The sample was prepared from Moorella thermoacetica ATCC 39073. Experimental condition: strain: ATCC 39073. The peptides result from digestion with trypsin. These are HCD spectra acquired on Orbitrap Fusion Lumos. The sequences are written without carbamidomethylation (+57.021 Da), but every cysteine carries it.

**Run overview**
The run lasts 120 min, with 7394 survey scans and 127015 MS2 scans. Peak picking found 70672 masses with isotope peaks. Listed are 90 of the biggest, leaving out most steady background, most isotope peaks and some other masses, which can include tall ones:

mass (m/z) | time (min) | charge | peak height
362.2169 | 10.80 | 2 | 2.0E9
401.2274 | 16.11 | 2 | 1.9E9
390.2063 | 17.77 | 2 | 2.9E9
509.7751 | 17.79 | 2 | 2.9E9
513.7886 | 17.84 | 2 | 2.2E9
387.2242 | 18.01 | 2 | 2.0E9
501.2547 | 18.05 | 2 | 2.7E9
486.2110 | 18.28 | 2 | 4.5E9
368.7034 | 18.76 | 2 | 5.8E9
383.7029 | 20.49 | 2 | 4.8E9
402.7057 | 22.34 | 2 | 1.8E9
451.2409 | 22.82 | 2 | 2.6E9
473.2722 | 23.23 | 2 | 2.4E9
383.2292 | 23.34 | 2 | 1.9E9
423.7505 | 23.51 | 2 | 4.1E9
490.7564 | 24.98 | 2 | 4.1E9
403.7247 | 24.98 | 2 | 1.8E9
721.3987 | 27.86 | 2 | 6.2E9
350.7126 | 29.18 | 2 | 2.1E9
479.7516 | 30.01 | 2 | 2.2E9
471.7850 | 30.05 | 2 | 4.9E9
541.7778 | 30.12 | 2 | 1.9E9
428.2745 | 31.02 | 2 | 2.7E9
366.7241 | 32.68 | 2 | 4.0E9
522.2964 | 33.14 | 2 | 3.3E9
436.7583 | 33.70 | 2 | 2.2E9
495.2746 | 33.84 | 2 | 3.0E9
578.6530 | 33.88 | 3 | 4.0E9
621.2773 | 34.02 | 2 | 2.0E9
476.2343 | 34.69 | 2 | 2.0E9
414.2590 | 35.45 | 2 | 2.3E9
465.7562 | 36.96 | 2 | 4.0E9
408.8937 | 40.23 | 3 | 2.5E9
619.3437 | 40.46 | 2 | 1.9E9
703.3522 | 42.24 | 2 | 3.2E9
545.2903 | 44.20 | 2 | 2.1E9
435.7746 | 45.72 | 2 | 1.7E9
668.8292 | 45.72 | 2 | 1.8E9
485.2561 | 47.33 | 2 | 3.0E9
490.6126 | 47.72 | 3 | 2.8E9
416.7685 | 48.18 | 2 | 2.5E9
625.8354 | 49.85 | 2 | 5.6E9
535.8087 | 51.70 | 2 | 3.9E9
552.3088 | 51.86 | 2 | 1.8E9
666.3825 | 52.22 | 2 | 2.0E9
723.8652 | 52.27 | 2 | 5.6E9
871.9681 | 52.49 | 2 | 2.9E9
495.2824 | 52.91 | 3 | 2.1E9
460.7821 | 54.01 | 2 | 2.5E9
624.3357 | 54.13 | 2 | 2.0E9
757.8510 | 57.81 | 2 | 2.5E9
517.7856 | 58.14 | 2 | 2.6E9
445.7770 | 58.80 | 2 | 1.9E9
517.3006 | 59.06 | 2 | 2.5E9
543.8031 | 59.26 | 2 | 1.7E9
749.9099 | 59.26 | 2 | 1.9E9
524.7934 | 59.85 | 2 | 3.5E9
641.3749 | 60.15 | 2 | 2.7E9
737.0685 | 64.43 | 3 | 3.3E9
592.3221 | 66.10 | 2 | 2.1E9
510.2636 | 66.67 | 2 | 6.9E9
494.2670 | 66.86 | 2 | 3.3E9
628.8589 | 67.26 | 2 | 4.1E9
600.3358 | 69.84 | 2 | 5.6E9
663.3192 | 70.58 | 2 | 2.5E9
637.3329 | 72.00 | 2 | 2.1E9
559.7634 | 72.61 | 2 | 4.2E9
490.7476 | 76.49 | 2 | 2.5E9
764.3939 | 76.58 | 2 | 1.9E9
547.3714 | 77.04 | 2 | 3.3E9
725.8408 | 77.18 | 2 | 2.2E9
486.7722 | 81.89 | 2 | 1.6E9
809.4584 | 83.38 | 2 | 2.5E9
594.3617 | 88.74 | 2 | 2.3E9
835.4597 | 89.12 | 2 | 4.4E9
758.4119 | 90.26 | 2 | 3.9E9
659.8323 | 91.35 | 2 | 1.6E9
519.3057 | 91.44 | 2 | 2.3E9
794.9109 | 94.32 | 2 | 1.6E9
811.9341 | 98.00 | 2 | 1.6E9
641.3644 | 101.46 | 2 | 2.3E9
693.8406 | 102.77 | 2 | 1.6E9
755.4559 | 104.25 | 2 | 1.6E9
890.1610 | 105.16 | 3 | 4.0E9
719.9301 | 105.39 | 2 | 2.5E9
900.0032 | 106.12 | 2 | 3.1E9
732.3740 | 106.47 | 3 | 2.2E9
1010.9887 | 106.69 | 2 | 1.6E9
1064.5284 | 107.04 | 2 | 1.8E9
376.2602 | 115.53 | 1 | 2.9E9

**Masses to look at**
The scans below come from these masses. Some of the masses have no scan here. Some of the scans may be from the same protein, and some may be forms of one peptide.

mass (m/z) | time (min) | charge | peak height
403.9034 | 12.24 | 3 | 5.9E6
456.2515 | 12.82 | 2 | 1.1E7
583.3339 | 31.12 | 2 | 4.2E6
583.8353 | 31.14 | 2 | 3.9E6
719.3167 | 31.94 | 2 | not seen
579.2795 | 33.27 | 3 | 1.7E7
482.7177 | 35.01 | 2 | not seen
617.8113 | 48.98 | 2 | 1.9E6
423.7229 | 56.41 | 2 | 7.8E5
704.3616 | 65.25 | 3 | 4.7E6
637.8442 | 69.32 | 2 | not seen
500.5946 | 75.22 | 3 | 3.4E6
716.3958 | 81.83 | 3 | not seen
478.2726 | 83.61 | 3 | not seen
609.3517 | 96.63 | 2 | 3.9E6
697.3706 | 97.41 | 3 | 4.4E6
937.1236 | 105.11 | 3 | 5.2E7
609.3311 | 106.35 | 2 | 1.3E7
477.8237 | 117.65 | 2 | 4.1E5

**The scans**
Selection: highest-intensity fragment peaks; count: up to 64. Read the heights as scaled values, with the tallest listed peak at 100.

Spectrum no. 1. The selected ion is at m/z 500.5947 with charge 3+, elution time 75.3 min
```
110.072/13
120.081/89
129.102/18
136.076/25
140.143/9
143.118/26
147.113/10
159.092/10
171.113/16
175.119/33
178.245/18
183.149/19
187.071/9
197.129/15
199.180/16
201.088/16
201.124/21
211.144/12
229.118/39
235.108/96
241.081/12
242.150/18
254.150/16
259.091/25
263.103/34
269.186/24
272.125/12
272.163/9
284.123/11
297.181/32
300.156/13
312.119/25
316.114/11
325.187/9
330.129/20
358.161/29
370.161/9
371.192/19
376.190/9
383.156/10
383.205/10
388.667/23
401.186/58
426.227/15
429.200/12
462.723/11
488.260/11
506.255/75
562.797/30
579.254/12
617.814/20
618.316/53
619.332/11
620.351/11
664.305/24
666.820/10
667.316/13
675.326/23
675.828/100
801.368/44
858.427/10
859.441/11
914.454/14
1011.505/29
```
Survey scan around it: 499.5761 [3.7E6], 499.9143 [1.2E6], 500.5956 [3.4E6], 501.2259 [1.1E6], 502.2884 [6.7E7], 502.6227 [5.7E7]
Proposed sequence: DFLLPIHQEMTR
Confidence: confident, 99%
Fragment annotation: imm(H) at 110.072, imm(F) at 120.081, y1 at 175.119, a2 at 235.108, b2 at 263.103, b3 at 376.190, y6^2+ at 401.186, y8^2+ at 506.255, y9^2+ at 562.797, y5 at 664.305, y6 at 801.368, y7 at 914.454, y8 at 1011.505

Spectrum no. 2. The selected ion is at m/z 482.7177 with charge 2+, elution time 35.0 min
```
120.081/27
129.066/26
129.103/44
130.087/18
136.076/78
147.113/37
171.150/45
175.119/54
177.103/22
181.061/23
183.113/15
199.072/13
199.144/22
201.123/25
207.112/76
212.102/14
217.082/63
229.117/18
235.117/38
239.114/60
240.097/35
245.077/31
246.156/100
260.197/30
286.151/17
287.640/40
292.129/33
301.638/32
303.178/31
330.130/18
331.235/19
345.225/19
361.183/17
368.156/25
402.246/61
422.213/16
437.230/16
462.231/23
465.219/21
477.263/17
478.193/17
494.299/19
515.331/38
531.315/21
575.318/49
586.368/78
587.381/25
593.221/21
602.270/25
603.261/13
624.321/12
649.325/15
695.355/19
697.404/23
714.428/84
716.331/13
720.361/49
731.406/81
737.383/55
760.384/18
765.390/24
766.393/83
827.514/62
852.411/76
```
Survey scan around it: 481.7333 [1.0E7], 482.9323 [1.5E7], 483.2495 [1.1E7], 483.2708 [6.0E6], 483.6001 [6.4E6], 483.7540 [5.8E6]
Proposed sequence: DEAEEMLK
Confidence: probable, 90%
Fragment annotation: y1-H2O at 129.103, y1-NH3 at 130.087, y1 at 147.113, a2 at 217.082, b2 at 245.077, y2 at 260.197, y5 at 649.325, y6 at 720.361
Likely also present: QQEPHLQALVQR (3+, m/z 482.93): y1 at 175.119, y2 at 303.178, y3 at 402.246, y4 at 515.331, y5 at 586.368, y6 at 714.428, y7 at 827.514

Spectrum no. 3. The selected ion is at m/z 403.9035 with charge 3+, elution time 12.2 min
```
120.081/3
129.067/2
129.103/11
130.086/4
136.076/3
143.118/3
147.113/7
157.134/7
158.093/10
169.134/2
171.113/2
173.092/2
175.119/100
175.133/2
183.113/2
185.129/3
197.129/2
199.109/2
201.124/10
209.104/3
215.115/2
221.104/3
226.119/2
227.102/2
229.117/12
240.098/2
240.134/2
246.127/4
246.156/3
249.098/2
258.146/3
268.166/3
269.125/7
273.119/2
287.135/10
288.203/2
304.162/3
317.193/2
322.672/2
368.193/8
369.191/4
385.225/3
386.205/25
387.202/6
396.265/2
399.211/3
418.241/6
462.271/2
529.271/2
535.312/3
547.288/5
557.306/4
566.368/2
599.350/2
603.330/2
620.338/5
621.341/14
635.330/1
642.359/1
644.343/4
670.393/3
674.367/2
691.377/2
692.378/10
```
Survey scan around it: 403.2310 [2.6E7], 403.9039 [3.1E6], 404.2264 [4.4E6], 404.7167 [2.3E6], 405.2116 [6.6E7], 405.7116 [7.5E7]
Proposed sequence: VAKPVAPETAAR
Confidence: confident, 99%
Fragment annotation: a2 at 143.118, y1-NH3 at 158.093, b2 at 171.113, y1 at 175.119, y2 at 246.156, internal-PVA at 268.166, y3 at 317.193, y6^2+ at 322.672, b4 at 396.265, y8-NH3^2+ at 399.211, y4 at 418.241, y5-H2O at 529.271, y5 at 547.288, b6 at 566.368, y6 at 644.343

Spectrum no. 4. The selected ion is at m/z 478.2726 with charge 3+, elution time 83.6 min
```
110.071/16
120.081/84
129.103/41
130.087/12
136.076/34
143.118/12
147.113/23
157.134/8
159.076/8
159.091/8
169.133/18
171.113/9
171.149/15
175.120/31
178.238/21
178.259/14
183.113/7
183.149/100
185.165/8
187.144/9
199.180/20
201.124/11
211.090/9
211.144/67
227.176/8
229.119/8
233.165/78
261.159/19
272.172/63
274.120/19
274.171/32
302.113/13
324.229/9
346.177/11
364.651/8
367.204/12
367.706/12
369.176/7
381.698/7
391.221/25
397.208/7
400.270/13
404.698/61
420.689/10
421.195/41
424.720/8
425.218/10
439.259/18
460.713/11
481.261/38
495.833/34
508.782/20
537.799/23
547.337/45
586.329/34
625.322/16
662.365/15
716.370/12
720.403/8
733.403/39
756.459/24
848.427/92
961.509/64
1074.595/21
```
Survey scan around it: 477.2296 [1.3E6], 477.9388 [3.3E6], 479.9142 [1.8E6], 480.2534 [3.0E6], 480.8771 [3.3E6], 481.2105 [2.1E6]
Proposed sequence: IDQILIMDASRR with an M+2 precursor
Confidence: unlikely, 35%
Other candidates: another sequence or form (likely, 65%)
Fragment annotation: y1 at 175.120, a2 at 201.124, b2 at 229.119, y7^2+ at 424.720, y7^2+ iso1 at 425.218, y8^2+ at 481.261, y9^2+ at 537.799, y7 at 848.427, y8 at 961.509, y9 at 1074.595

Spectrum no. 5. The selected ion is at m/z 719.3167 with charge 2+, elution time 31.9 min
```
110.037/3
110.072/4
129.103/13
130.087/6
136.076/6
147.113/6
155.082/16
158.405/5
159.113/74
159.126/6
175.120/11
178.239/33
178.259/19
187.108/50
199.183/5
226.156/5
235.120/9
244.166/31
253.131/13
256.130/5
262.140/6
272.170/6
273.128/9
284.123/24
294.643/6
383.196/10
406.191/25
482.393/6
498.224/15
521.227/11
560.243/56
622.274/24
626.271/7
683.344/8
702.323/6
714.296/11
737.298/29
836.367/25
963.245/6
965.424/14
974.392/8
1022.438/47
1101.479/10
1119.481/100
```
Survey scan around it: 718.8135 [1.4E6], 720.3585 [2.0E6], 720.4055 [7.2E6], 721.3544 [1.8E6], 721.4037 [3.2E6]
Proposed sequence: SVMPGEVDTDGSDK with an M+1 precursor
Confidence: confident, 99%
Fragment annotation: y1-H2O at 129.103, y1-NH3 at 130.087, y1 at 147.113, internal-PG at 155.082, a2 at 159.113, b2 at 187.108, y2 at 262.140, internal-PGE at 284.123, internal-PGEV at 383.196, y4 at 406.191, internal-PGEVD at 498.224, y5 at 521.227, y11^2+ at 560.243, y6 at 622.274, y7 at 737.298, y8 at 836.367, y9 at 965.424, y10 at 1022.438, y11-H2O at 1101.479, y11 at 1119.481

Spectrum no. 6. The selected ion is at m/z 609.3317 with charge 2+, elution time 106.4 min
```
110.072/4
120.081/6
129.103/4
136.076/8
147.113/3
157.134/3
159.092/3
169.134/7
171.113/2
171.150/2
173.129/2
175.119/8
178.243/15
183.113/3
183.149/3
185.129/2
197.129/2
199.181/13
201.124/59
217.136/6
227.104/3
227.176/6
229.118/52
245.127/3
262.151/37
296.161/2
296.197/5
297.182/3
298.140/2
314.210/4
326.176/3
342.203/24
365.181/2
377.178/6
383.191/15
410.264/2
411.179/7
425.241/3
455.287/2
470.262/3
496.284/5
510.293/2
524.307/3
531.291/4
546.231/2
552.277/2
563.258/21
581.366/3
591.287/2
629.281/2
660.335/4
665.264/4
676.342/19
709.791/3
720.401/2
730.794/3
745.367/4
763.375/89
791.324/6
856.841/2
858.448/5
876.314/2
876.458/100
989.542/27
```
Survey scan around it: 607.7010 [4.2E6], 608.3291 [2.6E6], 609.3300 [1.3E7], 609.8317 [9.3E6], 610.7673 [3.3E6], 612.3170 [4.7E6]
Proposed sequence: DLILSLWDSR
Confidence: confident, 99%
Fragment annotation: imm(W) at 159.092, y1 at 175.119, internal-LI-CO at 199.181, a2 at 201.124, internal-LI at 227.176, b2 at 229.118, y2-NH3 at 245.127, y2 at 262.151, a3 at 314.210, b3 at 342.203, y3 at 377.178, b4 at 455.287, b5-H2O at 524.307, y4-NH3 at 546.231, y4 at 563.258, y5 at 676.342, y6-H2O at 745.367, y6 at 763.375, y7-H2O at 858.448, y7 at 876.458, y8 at 989.542

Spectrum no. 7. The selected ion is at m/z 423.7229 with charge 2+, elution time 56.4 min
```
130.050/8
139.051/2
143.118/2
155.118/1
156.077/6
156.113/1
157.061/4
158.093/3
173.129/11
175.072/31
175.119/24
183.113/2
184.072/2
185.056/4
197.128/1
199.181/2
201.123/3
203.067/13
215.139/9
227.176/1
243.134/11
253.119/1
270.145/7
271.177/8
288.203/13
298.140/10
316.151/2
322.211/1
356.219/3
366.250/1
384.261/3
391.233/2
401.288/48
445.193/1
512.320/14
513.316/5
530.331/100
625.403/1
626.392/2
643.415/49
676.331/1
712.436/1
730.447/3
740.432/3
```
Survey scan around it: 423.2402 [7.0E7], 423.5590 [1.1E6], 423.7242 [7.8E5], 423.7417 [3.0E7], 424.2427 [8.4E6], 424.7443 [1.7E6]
Proposed sequence: AVDDWLK
Confidence: possible, 60%
Other candidates: another sequence or form (possible, 40%)
Fragment annotation: a2 at 143.118, y5 at 676.331
Likely also present: DSLELLR (2+, m/z 423.24): y1 at 175.119, b2 at 203.067, y2 at 288.203, b3 at 316.151, y3 at 401.288, b4 at 445.193, y4 at 530.331, y5 at 643.415, y6 at 730.447

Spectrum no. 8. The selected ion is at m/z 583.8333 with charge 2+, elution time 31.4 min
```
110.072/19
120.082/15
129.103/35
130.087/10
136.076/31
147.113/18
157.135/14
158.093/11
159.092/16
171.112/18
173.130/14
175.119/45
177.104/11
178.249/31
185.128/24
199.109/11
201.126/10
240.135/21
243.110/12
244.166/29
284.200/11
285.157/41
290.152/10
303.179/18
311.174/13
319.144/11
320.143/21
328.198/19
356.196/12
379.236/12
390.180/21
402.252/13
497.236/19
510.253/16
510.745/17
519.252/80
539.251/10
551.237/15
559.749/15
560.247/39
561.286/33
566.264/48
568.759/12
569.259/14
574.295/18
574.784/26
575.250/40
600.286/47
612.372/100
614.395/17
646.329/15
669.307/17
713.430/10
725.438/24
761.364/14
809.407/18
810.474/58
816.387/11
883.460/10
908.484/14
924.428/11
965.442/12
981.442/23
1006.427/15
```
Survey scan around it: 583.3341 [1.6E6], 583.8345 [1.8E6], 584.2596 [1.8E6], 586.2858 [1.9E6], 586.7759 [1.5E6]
Proposed sequence: IGNAPTPPAISK with an M+1 precursor
Confidence: confident, 99%
Fragment annotation: y1-H2O at 129.103, y1-NH3 at 130.087, y1 at 147.113, b2 at 171.112, b3 at 285.157, a4 at 328.198, b4 at 356.196, y6 at 612.372, y7 at 713.430, y8 at 810.474

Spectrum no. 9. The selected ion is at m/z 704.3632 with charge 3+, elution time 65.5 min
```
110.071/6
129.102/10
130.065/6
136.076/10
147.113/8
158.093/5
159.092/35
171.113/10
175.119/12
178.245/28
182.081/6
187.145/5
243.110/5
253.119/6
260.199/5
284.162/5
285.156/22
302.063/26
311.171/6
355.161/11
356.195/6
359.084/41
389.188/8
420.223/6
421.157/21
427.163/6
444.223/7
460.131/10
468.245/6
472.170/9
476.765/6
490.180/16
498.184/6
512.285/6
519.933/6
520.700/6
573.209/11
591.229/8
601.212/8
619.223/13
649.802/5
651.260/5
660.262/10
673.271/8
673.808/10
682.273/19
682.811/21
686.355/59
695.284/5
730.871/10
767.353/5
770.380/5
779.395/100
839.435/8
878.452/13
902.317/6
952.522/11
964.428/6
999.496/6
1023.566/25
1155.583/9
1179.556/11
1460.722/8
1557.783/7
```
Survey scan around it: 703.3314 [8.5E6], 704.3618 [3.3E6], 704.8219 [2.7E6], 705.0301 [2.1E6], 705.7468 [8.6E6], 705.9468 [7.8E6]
Proposed sequence: IGNAPTPPAISKDEAEEMLK
Confidence: confident, 99%
Fragment annotation: y1-H2O at 129.102, y1 at 147.113, b2 at 171.113, internal-GNA at 243.110, y2 at 260.199, b3 at 285.156, b4 at 356.195, y13^2+ at 730.871, y14-H2O^2+ at 770.380, y14^2+ at 779.395, y16^2+ at 878.452, y8 at 964.428, y19^2+ at 999.496, y10 at 1179.556, y13 at 1460.722, y14 at 1557.783

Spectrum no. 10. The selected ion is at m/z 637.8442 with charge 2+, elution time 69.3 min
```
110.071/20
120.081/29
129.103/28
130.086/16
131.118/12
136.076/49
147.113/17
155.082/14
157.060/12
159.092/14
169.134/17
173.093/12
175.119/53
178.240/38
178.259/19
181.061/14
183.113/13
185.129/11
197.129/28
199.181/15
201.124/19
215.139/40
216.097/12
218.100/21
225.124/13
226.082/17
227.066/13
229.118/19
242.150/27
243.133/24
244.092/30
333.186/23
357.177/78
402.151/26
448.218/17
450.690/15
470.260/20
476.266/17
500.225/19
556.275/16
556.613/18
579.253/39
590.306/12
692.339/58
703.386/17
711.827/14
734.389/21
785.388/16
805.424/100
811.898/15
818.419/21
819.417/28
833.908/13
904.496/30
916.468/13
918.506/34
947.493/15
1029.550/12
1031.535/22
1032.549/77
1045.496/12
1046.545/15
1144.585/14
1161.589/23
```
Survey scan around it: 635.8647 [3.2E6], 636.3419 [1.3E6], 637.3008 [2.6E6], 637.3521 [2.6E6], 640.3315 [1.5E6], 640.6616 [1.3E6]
Proposed sequence: IDQILIMDASR
Confidence: confident, 99%
Fragment annotation: y1 at 175.119, a2 at 201.124, b2 at 229.118, y3 at 333.186, b3 at 357.177, y4 at 448.218, b4 at 470.260, y5 at 579.253, y6 at 692.339, y7 at 805.424, y8 at 918.506, y10 at 1161.589

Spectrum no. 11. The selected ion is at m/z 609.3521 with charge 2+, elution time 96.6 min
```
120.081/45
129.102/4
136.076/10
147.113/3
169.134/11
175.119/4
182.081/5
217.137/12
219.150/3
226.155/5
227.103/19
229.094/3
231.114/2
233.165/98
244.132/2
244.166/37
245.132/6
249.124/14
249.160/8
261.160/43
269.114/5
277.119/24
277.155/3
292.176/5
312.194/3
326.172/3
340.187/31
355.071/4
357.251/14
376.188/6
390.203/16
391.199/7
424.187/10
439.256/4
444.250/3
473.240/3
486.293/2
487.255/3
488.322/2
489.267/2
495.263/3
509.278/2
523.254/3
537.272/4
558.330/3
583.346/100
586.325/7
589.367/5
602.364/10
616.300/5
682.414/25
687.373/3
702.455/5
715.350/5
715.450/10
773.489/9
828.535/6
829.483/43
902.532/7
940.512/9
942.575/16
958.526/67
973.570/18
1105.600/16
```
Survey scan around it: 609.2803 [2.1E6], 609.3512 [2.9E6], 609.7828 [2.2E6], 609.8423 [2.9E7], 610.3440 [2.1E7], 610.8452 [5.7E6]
Proposed sequence: LMAEALTSLLR
Confidence: probable, 90%
Fragment annotation: y1 at 175.119, a2 at 217.137, b2 at 245.132, y4 at 488.322, y5 at 589.367, y6 at 702.455, y7 at 773.489, y8 at 902.532, y9 at 973.570
Likely also present: LFEFVPELPK (2+, m/z 609.84): y1 at 147.113, y2 at 244.166, b2 at 261.160, y3 at 357.251, b3 at 390.203, y4 at 486.293, b4 at 537.272, y5 at 583.346, y6 at 682.414, y7 at 829.483, y8 at 958.526, y9 at 1105.600

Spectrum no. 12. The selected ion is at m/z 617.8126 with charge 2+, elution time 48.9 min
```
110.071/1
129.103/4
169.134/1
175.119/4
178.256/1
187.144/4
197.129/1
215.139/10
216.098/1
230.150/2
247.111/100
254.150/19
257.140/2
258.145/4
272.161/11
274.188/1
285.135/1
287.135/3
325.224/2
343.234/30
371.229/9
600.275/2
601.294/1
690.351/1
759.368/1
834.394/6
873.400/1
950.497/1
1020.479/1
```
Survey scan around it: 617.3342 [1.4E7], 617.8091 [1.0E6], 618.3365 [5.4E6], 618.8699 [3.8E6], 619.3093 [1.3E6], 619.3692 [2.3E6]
Proposed sequence: TLFNGTPDDVR
Confidence: probable, 90%
Fragment annotation: y1 at 175.119, a2 at 187.144, b2-H2O at 197.129, b2 at 215.139, y2 at 274.188, y5 at 601.294, y7 at 759.368, y8 at 873.400, y9 at 1020.479

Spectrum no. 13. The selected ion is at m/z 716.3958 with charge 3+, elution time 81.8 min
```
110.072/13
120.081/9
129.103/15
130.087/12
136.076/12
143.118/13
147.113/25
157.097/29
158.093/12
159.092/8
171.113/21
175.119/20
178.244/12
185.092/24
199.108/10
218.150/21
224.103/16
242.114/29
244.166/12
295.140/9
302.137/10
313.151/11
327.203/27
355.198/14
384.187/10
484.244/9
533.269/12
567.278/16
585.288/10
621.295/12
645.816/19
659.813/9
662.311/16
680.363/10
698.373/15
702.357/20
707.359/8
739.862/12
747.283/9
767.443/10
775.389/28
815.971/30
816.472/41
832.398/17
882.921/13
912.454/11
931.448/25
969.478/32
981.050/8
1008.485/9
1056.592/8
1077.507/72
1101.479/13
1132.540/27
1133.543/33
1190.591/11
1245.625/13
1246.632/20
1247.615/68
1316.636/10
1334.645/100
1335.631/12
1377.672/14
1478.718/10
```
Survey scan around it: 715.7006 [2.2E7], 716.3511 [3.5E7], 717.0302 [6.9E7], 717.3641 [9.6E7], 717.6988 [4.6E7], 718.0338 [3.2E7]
Proposed sequence: no reliable match
Seems to contain ions of: LGIPTNATMLYGHLETAADR (3+, m/z 715.37): b2 at 171.113, y1 at 175.119, y5 at 533.269, y6 at 662.311, y8 at 912.454, y9 at 969.478, y10 at 1132.540, y11 at 1245.625

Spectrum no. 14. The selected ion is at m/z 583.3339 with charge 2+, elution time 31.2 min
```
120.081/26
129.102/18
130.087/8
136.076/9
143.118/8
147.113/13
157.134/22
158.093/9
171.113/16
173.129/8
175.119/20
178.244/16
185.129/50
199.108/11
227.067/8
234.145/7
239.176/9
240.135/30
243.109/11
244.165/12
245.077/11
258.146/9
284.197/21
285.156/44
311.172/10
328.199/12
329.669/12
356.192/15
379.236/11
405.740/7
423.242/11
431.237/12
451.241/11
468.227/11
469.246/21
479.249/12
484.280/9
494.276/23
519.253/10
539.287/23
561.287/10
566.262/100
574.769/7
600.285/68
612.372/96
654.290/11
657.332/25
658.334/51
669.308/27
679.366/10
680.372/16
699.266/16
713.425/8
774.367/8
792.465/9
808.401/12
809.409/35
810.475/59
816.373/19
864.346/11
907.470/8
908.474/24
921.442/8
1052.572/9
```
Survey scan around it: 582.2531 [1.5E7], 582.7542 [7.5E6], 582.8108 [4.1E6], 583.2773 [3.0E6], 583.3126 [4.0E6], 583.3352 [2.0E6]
Compared with scan 9, the neutral mass is about 945.41 Da lighter. Recurring here: scan 9's b2, b3, b4 and y1. Moved by the same mass, divided by the ion's charge: that scan's y10 to 234.145 (y2 here), y14 to 612.372 (y6 here), y16^2+ to 405.740 (y8^2+ here).
Proposed sequence: IGNAPTPPAISK
Confidence: confident, 99%
Fragment annotation: y1-H2O at 129.102, y1-NH3 at 130.087, a2 at 143.118, y1 at 147.113, b2 at 171.113, y2 at 234.145, internal-GNA at 243.109, b3 at 285.156, a4 at 328.199, b4 at 356.192, internal-PPAI at 379.236, y8^2+ at 405.740, y6 at 612.372, y7 at 713.425, y8-H2O at 792.465, y8 at 810.475, y11 at 1052.572
Likely also present: GSIVETVSTSGK (2+, m/z 582.81): b3 at 258.146, y5 at 479.249, y7 at 679.366, y8 at 808.401, y9 at 907.470

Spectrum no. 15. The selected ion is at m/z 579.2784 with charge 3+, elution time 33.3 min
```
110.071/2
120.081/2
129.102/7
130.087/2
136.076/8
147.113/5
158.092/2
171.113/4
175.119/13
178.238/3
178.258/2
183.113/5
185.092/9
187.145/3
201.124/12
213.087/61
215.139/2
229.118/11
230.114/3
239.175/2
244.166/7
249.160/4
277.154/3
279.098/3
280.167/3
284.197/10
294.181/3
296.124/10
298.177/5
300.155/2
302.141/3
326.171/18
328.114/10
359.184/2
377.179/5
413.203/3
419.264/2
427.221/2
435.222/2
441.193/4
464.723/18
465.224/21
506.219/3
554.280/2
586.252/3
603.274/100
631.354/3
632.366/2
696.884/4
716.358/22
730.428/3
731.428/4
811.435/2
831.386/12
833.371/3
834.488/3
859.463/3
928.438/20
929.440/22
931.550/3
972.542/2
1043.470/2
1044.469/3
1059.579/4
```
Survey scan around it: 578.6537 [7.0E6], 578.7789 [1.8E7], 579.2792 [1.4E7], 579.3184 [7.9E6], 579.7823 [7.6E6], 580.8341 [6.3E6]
Proposed sequence: no reliable match
Seems to contain ions of: IDPDIPESDR (2+, m/z 578.78): y1 at 175.119, b2 at 229.118, b3 at 326.171, y3 at 377.179, y4 at 506.219, b5 at 554.280, y5 at 603.274, y6 at 716.358, y7 at 831.386, y8 at 928.438, y9 at 1043.470

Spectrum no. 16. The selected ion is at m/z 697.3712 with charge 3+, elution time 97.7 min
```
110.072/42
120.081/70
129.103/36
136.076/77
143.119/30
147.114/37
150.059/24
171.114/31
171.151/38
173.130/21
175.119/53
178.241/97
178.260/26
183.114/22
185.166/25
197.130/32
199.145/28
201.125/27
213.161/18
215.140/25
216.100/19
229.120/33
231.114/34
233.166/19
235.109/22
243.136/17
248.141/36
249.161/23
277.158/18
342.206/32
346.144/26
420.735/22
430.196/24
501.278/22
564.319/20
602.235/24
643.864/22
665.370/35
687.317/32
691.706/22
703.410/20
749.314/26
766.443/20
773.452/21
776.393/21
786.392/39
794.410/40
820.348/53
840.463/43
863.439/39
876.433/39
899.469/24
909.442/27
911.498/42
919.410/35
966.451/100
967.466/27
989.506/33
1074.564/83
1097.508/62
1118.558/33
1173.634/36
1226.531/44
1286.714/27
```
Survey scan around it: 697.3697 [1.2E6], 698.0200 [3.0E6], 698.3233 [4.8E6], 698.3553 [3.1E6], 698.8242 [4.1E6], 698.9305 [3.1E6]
Proposed sequence: QFVDTNVLVYAHDISAGIK
Confidence: probable, 90%
Fragment annotation: imm(H) at 110.072, imm(F) at 120.081, y1-H2O at 129.103, imm(Y) at 136.076, y1 at 147.114, internal-SAG at 216.100, a2 at 248.141, y8^2+ at 420.735, internal-VDTN at 430.196, y12^2+ at 643.864, b6-H2O at 687.317, y7 at 703.410, y8 at 840.463, b8-H2O at 899.469, y9 at 911.498, y10 at 1074.564, y11 at 1173.634, y12 at 1286.714

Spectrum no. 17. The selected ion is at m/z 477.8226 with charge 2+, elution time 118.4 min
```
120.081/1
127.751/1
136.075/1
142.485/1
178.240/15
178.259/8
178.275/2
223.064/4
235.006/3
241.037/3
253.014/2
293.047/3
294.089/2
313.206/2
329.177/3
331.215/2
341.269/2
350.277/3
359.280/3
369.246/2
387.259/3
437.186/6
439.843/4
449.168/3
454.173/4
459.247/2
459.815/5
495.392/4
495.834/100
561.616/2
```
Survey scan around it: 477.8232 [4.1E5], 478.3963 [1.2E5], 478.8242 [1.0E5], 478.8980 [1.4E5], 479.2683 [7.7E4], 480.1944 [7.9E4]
Proposed sequence: no confident match

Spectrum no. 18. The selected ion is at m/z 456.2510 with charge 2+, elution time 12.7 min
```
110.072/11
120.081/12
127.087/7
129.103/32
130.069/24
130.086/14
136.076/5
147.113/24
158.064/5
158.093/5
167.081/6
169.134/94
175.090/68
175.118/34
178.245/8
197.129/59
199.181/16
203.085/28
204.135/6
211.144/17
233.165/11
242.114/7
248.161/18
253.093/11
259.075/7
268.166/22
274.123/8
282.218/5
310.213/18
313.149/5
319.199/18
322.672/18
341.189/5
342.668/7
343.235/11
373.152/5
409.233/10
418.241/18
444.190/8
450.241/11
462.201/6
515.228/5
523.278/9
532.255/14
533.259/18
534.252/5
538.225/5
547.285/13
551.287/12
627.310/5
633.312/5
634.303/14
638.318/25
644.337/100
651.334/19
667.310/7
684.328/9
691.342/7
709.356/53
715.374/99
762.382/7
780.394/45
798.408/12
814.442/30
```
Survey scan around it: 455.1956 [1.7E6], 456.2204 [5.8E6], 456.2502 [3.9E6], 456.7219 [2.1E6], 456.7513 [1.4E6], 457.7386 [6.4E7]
Against scan 3, this peptide measures about 298.20 Da lighter. The peaks in common include that scan's y1, y4, y5, y6 and y6^2+. Moved by the same mass: that scan's b6 to 268.166 (b3 here).
Proposed sequence: PVAPETAAR
Confidence: confident, 99%
Fragment annotation: y1-NH3 at 158.093, a2 at 169.134, y1 at 175.118, b2 at 197.129, b3 at 268.166, y6^2+ at 322.672, y4 at 418.241, y5 at 547.285, y6-NH3 at 627.310, y6 at 644.337, y7 at 715.374, y8 at 814.442

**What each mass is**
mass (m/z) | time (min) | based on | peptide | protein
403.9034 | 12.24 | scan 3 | VAKPVAPETAAR | PIN domain-containing protein (Q2RM27)
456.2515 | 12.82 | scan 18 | PVAPETAAR | PIN domain-containing protein (Q2RM27)
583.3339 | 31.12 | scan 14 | IGNAPTPPAISK | Uncharacterized protein (Q2RHI1)
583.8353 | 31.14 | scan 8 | IGNAPTPPAISK with an M+1 precursor | Uncharacterized protein (Q2RHI1)
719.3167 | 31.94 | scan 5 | SVMPGEVDTDGSDK with an M+1 precursor | Uncharacterized protein (Q2RHI1)
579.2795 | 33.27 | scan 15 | not assigned | -
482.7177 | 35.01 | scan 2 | DEAEEMLK | Uncharacterized protein (Q2RHI1)
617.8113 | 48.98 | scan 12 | TLFNGTPDDVR | Methyltransferase MtaA/CmuA (Q2RGP5)
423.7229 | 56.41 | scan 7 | AVDDWLK (uncertain) | Uncharacterized protein (Q2RHI1), if the peptide is right
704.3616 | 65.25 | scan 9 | IGNAPTPPAISKDEAEEMLK | Uncharacterized protein (Q2RHI1)
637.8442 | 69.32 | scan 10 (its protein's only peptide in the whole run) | IDQILIMDASR | Ste24 endopeptidase (Q2RJ44) (rests on one peptide)
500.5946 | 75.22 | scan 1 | DFLLPIHQEMTR | Methyltransferase MtaA/CmuA (Q2RGP5)
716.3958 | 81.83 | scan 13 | not assigned | -
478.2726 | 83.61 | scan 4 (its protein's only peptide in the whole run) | IDQILIMDASRR with an M+2 precursor (only a guess) | Ste24 endopeptidase (Q2RJ44), if the peptide is right (rests on one peptide)
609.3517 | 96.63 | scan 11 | LMAEALTSLLR | Uncharacterized protein (Q2RHI1)
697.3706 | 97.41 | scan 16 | QFVDTNVLVYAHDISAGIK | PIN domain-containing protein (Q2RM27)
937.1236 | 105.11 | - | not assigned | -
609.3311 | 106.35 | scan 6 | DLILSLWDSR | PIN domain-containing protein (Q2RM27)
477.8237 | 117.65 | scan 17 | not assigned | -

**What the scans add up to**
- Scans 1 and 12: 2 peptides of Methyltransferase MtaA/CmuA (Moth_2102, Q2RGP5). These scans cover residues 215-226 and 285-295 of its 338 residues.
- Scans 2, 5, 8, 9, 11 and 14: 5 peptides of Uncharacterized protein (Moth_1808, Q2RHI1). These scans cover residues 77-87, 119-138 and 172-185 of its 189 residues. Scan 7 may belong here too.
- Scans 3, 6, 16 and 18: 4 peptides of PIN domain-containing protein (Moth_0176, Q2RM27). These scans cover residues 8-26, 32-41 and 61-72 of its 144 residues.